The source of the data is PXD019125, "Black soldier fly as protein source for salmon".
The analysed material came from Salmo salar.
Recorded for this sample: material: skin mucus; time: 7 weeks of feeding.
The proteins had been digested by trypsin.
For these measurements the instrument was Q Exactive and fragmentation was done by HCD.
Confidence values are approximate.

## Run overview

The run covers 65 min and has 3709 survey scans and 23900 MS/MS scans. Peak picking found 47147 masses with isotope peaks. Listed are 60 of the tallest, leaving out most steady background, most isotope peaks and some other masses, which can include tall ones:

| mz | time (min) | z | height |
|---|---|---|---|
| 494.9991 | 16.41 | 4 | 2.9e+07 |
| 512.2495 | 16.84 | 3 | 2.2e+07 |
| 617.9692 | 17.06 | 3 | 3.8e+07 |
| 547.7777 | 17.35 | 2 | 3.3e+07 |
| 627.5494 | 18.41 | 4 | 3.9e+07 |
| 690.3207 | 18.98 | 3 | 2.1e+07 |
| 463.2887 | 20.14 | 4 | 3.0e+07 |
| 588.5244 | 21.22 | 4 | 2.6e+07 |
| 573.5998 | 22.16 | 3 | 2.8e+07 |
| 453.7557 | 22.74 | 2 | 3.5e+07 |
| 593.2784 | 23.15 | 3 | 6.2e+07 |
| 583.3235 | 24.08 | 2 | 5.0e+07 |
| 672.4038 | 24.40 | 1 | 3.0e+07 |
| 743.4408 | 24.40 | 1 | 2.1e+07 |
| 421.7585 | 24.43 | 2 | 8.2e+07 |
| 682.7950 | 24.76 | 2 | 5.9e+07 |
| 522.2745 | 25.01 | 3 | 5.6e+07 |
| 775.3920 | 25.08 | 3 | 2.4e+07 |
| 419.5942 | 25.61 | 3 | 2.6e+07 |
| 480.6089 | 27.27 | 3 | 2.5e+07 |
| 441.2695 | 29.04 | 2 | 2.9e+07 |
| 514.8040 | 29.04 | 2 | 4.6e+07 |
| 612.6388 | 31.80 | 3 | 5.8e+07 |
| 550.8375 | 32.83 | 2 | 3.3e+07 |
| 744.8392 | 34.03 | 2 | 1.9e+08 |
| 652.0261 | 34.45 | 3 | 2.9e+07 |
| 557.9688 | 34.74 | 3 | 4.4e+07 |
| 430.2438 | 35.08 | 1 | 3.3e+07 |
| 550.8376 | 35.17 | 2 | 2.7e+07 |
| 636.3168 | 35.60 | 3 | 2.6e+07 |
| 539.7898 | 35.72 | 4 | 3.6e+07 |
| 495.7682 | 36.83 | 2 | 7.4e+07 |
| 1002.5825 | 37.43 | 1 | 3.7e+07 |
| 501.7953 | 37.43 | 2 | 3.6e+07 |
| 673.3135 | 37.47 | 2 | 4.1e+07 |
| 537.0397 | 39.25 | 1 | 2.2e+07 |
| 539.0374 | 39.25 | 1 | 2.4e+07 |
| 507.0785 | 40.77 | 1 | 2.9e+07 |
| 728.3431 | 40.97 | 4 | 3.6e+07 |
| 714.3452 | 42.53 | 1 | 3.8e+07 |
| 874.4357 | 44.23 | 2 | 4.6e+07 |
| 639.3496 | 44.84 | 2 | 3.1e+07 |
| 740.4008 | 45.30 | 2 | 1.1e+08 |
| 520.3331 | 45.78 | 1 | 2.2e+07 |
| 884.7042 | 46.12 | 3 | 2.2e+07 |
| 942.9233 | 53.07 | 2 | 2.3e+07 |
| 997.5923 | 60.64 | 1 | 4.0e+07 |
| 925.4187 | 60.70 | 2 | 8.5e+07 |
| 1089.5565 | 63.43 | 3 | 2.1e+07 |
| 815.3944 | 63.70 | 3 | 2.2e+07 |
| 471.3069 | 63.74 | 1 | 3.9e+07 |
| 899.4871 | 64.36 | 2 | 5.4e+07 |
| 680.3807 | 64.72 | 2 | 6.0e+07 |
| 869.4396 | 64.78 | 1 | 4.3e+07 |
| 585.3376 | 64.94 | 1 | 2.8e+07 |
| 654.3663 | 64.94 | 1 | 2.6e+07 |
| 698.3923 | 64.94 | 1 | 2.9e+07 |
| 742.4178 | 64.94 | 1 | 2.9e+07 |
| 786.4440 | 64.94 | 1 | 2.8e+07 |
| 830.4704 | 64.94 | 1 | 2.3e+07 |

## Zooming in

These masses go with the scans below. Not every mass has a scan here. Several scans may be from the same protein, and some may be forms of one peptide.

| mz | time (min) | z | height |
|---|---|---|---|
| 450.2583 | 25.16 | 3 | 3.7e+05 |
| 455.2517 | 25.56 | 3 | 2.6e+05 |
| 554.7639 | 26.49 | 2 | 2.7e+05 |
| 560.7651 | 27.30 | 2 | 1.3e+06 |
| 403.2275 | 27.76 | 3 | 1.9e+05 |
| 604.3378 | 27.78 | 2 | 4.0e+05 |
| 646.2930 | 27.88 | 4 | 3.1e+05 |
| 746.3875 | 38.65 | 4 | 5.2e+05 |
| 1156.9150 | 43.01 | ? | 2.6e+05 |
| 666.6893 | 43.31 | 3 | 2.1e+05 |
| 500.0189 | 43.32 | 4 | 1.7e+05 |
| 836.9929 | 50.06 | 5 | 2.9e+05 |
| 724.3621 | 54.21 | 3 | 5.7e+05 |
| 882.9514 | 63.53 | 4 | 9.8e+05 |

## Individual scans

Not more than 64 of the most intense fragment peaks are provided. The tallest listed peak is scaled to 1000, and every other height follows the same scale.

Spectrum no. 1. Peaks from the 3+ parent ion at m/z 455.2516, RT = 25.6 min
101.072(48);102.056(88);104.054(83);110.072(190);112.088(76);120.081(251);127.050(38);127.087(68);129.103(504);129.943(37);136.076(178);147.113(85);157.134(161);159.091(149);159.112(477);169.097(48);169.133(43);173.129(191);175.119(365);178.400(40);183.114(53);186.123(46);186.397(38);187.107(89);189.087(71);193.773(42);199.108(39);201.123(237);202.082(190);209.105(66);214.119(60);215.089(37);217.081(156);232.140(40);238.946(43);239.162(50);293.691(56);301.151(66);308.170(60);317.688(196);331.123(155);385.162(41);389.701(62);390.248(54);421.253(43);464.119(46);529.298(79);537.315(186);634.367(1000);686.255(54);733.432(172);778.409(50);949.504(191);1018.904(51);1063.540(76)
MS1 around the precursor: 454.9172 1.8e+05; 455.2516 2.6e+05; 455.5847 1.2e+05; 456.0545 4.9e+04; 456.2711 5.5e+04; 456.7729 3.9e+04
Fragment matches:
y1 +R	175.119
y3 +SK	390.248
y4 +F	537.315
y5 +P	634.367
y5++	317.688
y6 +V	733.432
y8 +SE	949.504
y9 +N	1063.540
b2 +IS	201.123
b2-H2O	183.114
a2	173.129
int SV-CO	159.112
int SV-H2O	169.097
int VN-CO	186.123
int SV	187.107
int SE-CO	189.087
int NS	202.082
int VN	214.119
int SE	217.081
int SVN	301.151
int NSE	331.123
immonium E	102.056
immonium R-NH3	112.088
immonium F	120.081
Peptide candidates:
1) ISVNSEVPFSKR with an M+1 precursor: very high, 99%
Source protein: Large ribosomal subunit protein eL22 (LOC106582975, A0A1S3P3H3)

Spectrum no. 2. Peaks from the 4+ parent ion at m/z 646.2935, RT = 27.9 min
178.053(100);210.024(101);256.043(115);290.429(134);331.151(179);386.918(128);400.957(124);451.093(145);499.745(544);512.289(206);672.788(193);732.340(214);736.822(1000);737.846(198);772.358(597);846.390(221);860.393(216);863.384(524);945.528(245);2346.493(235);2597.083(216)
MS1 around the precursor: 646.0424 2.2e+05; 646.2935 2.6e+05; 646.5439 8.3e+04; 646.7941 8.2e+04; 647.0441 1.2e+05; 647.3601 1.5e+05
Fragment matches:
y5++	331.151
y6 +A	732.340
y7 +M	863.384
b8++	499.745
b11++ +EC(+57.02)G	672.788
b13++ +AG	736.822
Peptide candidates:
1) LRREC(+57.02)PADEC(+57.02)GAGVFMASHFDR with an M+1 precursor: high, 90%
Source protein: Ubiquitin-ribosomal protein eS31 fusion protein (UBIQ, B9ELE8)

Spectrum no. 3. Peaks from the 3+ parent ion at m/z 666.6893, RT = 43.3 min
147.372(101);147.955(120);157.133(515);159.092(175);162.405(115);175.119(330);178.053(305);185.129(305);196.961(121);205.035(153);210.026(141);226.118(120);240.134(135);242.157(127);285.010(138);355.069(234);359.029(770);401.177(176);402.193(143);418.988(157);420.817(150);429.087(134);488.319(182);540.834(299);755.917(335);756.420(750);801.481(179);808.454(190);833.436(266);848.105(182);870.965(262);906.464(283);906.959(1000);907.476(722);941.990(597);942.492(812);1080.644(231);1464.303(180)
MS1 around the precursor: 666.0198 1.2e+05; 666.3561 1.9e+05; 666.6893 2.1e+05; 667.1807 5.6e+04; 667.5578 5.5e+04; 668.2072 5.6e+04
Fragment matches:
y1 +R	175.119
y4 +LSI	488.319
y7 +ESE	833.436
y12++	755.917
y15++ +ADD	906.464
y16++ +A	941.990
b2 +LA	185.129
a2	157.133
y12++ 13C	756.420
y15++ 13C	906.959
y16++ 13C	942.492
Peptide candidates:
1) LAADDFRVKFESELSIR with an M+2 precursor: high, 90%
Source protein: Keratin, type I cytoskeletal 18 isoform X1 (LOC106566972, A0A1S3LJY3) (or a close relative)

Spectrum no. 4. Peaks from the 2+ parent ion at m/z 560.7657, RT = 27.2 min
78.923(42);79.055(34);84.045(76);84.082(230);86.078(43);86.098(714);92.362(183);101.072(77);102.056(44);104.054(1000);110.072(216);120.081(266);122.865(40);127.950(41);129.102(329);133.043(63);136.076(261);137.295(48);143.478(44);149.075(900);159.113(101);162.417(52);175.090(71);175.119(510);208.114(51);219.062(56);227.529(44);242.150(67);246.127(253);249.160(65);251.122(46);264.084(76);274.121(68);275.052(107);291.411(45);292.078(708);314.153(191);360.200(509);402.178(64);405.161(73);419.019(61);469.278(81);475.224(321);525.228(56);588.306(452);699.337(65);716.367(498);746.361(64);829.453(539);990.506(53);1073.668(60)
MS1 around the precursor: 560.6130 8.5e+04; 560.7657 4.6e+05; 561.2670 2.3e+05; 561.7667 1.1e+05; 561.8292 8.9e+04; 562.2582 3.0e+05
Fragment matches:
y1 +R	175.119
y3 +NA	360.200
y4 +D	475.224
y5 +I	588.306
y6 +Q	716.367
y7 +L	829.453
b2 +MC(+57.02)	292.078
b3 +L	405.161
y6-NH3	699.337
a2	264.084
int LQ	242.150
int C(+57.02)L-CO	246.127
int C(+57.02)L	274.121
int C(+57.02)LQ	402.178
immonium Q-NH3	84.045
immonium L/I	86.098
immonium Q	101.072
immonium M	104.054
immonium C(cam)	133.043
Peptide candidates:
1) MC(+57.02)LQIDNAR: very high, 99%
Source protein: a variant or close relative of Keratin, type I cytoskeletal 18 isoform X1 (LOC106566972, A0A1S3LJY3)

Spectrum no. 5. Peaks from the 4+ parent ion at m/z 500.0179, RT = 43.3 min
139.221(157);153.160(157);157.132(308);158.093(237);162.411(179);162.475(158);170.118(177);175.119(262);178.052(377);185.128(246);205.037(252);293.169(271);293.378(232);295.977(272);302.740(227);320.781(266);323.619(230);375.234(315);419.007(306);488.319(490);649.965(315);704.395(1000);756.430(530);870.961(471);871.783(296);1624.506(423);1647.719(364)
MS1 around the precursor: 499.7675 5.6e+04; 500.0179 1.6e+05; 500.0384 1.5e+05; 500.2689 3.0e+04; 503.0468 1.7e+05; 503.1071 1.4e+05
Fragment matches:
y1 +R	175.119
y3 +SI	375.234
y4 +L	488.319
y6 +SE	704.395
b2 +LA	185.128
y1-NH3	158.093
a2	157.132
Peptide candidates:
1) LAADDFRVKFESELSIR with an M+1 precursor: high, 90%
Source protein: Keratin, type I cytoskeletal 18 isoform X1 (LOC106566972, A0A1S3LJY3) (or a close relative)

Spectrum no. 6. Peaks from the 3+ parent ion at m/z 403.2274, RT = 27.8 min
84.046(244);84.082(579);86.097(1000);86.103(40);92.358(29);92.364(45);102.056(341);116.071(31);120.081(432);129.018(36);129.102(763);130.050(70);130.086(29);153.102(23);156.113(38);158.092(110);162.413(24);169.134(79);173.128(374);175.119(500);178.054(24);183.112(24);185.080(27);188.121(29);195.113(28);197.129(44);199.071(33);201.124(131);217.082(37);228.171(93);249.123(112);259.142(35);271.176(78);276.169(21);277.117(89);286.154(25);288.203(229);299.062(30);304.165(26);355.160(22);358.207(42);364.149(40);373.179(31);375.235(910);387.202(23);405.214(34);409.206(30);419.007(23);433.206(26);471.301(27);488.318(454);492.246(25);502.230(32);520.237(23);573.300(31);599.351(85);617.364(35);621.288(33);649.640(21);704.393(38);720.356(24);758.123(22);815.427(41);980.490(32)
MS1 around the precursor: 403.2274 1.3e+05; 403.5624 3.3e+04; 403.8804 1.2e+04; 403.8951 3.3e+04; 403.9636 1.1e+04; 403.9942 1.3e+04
Fragment matches:
y1 +R	175.119
y2 +I	288.203
y4 +LS	488.318
y5 +E	617.364
y6 +S	704.393
b2 +VK	228.171
b3 +F	375.235
b3++	188.121
b6 +ESE	720.356
y1-NH3	158.092
y2-NH3	271.176
y5-H2O	599.351
b3-NH3	358.207
b5-H2O	573.300
b7-H2O	815.427
int LS-CO	173.128
int LS-H2O	183.112
int ES-H2O	199.071
int LS	201.124
int ES	217.082
int FE-CO	249.123
int KF	276.169
int FE	277.117
int FES	364.149
int KFE-H2O	387.202
int KFE	405.214
int KFES	492.246
immonium E-H2O	84.046
immonium K-NH3	84.082
immonium L/I	86.097
immonium E	102.056
immonium F	120.081
Peptide candidates:
1) VKFESELSIR: very high, 99%
Source protein: Keratin, type I cytoskeletal 18 isoform X1 (LOC106566972, A0A1S3LJY3) (or a close relative)

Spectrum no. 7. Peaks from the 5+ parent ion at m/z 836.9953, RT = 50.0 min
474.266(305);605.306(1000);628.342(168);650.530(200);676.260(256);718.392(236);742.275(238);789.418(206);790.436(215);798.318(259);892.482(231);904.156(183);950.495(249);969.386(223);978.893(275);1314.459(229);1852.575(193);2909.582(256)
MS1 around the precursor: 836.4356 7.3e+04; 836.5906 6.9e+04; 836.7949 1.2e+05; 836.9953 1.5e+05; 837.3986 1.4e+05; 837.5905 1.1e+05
Fragment matches:
y4	474.266
y5 +M	605.306
y6 +I	718.392
y7 +A	789.418
y17++	892.482
b8	969.386
b11++ +MHN	676.260
b13++ +MI	798.318
Peptide candidates:
1) NHDNEVMEMHNMISQSGVQVDVDAPKGQDLAAIMAEVR with an M+2 precursor: low, 60%
Source protein: a variant or close relative of Keratin, type I cytoskeletal 18 isoform X1 (LOC106566972, A0A1S3LJY3), if the peptide is right

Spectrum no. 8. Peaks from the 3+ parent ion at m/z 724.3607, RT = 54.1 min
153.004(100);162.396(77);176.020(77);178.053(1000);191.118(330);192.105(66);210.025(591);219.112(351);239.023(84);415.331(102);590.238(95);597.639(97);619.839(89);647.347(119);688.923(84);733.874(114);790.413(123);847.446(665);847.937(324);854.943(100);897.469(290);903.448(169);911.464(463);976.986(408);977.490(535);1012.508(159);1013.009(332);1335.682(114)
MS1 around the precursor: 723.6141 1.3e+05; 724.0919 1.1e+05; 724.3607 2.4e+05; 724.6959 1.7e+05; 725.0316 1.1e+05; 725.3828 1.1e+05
Fragment matches:
y5	647.347
y12++	733.874
y13++ +L	790.413
y14++ +N	847.446
y15++ +Q	911.464
y16++ +M	976.986
y17++ +A	1012.508
b2 +FA	219.112
y11-NH3	1335.682
a2	191.118
y16++ 13C	977.490
y17++ 13C	1013.009
Peptide candidates:
1) FAMQNLNDRLASYLEMVR: high, 90%
Source protein: Keratin, type I cytoskeletal 18 isoform X1 (LOC106566972, A0A1S3LJY3) (or a close relative)

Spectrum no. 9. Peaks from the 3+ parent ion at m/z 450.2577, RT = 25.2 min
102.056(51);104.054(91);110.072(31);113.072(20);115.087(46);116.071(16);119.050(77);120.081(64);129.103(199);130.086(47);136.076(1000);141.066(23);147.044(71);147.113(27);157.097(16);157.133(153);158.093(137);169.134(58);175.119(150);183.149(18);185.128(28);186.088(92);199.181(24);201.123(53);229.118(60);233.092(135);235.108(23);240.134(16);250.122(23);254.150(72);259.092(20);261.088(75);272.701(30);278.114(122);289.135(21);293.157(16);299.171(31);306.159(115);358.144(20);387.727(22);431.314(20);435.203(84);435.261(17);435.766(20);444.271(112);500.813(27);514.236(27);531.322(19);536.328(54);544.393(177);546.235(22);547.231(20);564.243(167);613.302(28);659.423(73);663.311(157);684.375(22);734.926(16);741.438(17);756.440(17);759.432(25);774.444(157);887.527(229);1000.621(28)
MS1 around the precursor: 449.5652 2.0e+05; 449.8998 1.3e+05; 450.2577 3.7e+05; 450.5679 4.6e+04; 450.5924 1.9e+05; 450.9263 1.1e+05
Fragment matches:
y1 +K	147.113
y3 +RK	431.314
y4 +L	544.393
y4++	272.701
y5 +D	659.423
y6 +D	774.444
y6++	387.727
y7 +L	887.527
y7++	444.271
y8 +I	1000.621
y8++	500.813
y9++ +A	536.328
b2 +YN	278.114
y1-H2O	129.103
y1-NH3	130.086
y6-H2O	756.440
y7-H2O++	435.261
b2-NH3	261.088
a2	250.122
int AI-CO	157.133
int NA-CO	158.093
int AI	185.128
int NA	186.088
int LD-CO	201.123
int LD	229.118
int NAI	299.171
immonium Y	136.076
Peptide candidates:
1) YNAILDDLRKK: very high, 99%
Source protein: Keratin, type I cytoskeletal 18 isoform X1 (LOC106566972, A0A1S3LJY3) (or a close relative)

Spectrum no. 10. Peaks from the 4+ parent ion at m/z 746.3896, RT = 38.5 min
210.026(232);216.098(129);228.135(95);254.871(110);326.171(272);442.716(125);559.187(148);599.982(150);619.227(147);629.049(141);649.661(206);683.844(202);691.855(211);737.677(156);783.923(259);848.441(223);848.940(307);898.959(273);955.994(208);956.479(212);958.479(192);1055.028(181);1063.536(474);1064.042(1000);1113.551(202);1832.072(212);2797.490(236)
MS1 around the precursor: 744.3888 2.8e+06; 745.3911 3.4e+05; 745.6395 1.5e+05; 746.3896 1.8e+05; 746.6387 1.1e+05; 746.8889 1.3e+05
Fragment matches:
y12++	691.855
y14++ +AL	783.923
y15++ +E	848.441
y16++ +T	898.959
y17++ +N	955.994
y19++ +SQ	1063.536
y19-NH3++	1055.028
b3-H2O	326.171
y15++ 13C	848.940
y19++ 13C	1064.042
Peptide candidates:
1) ITEVQSVVSQNTEALQGAHTEISDLRR with an M+1 precursor: low, 55%
Source protein: a variant or close relative of Keratin, type I cytoskeletal 18 isoform X1 (LOC106566972, A0A1S3LJY3), if the peptide is right

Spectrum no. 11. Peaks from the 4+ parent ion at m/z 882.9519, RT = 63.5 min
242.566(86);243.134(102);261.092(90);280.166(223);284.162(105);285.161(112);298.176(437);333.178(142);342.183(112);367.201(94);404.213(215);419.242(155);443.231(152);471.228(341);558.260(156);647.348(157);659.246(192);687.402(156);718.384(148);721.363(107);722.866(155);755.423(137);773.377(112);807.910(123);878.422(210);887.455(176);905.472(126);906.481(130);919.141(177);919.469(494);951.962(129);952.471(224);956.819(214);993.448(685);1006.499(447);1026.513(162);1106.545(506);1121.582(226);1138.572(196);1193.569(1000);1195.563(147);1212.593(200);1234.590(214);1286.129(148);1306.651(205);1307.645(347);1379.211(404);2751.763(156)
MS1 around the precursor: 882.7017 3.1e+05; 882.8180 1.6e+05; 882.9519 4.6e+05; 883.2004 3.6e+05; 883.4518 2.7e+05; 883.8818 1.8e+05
Fragment matches:
y3 +DAK	333.178
y4 +A	404.213
y7 +GLI	687.402
y9 +MS	905.472
y12 +GC(+57.02)A	1193.569
y13 +I	1306.651
y21++	1121.582
y26+++	919.141
y32+++	1138.572
y9-H2O	887.455
y17-NH3++	878.422
b3-H2O	284.162
int SPL-H2O	280.166
int SPL	298.176
int PLM	342.183
int PLME	471.228
y9 13C	906.481
y26+++ 13C	919.469
y13 13C	1307.645
Peptide candidates:
1) ITSPLMEPSSIEKIVEIDTHIGC(+57.02)AMSGLIADAK with an M+2 precursor: high, 90%
Source protein: Proteasome subunit alpha type (PSA5, B5X9F8)

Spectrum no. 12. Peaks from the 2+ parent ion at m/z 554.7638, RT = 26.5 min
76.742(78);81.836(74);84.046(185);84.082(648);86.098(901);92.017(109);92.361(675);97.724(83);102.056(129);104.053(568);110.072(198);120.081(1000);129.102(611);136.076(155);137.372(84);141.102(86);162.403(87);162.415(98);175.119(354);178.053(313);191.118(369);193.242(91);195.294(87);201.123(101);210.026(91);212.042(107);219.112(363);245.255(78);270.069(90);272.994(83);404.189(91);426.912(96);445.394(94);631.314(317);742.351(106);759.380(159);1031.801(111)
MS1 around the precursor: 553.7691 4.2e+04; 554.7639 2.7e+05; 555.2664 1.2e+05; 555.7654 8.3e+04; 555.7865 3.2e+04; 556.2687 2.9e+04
Fragment matches:
y1 +R	175.119
y3 +ND	404.189
y5 +NL	631.314
y6 +Q	759.380
b2 +FA	219.112
y6-NH3	742.351
a2	191.118
immonium Q-NH3	84.046
immonium L/I	86.098
immonium M	104.053
immonium F	120.081
Peptide candidates:
1) FAMQNLNDR: very high, 98%
Source protein: Keratin, type I cytoskeletal 18 isoform X1 (LOC106566972, A0A1S3LJY3) (or a close relative)

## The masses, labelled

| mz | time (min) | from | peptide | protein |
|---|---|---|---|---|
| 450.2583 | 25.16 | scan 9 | YNAILDDLRKK | Keratin, type I cytoskeletal 18 isoform X1 (A0A1S3LJY3) (or a close relative) |
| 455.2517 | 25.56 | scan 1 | ISVNSEVPFSKR with an M+1 precursor | Large ribosomal subunit protein eL22 (A0A1S3P3H3) |
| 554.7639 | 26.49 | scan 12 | FAMQNLNDR | Keratin, type I cytoskeletal 18 isoform X1 (A0A1S3LJY3) (or a close relative) |
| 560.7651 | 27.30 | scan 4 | MC(+57.02)LQIDNAR | a variant or close relative of Keratin, type I cytoskeletal 18 isoform X1 (A0A1S3LJY3) |
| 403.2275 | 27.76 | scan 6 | VKFESELSIR | Keratin, type I cytoskeletal 18 isoform X1 (A0A1S3LJY3) (or a close relative) |
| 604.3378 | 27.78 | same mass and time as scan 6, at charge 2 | VKFESELSIR | Keratin, type I cytoskeletal 18 isoform X1 (A0A1S3LJY3) (or a close relative) |
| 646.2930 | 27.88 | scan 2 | LRREC(+57.02)PADEC(+57.02)GAGVFMASHFDR with an M+1 precursor | UBIQ |
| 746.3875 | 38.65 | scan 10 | ITEVQSVVSQNTEALQGAHTEISDLRR with an M+1 precursor (uncertain) | a variant or close relative of Keratin, type I cytoskeletal 18 isoform X1 (A0A1S3LJY3), if the peptide is right |
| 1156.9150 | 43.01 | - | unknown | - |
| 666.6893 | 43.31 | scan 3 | LAADDFRVKFESELSIR with an M+2 precursor | Keratin, type I cytoskeletal 18 isoform X1 (A0A1S3LJY3) (or a close relative) |
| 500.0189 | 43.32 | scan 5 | LAADDFRVKFESELSIR with an M+1 precursor | Keratin, type I cytoskeletal 18 isoform X1 (A0A1S3LJY3) (or a close relative) |
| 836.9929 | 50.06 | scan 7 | NHDNEVMEMHNMISQSGVQVDVDAPKGQDLAAIMAEVR with an M+2 precursor (uncertain) | a variant or close relative of Keratin, type I cytoskeletal 18 isoform X1 (A0A1S3LJY3), if the peptide is right |
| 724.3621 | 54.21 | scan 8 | FAMQNLNDRLASYLEMVR | Keratin, type I cytoskeletal 18 isoform X1 (A0A1S3LJY3) (or a close relative) |
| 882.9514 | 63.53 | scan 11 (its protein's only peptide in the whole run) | ITSPLMEPSSIEKIVEIDTHIGC(+57.02)AMSGLIADAK with an M+2 precursor | PSA5 (rests on one peptide) |

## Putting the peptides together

- Scans 3, 4, 5, 6, 8, 9 and 12: 6 peptides of Keratin, type I cytoskeletal 18 isoform X1 (LOC106566972, A0A1S3LJY3) or of its close relatives. Scans 7 and 10 may belong here too.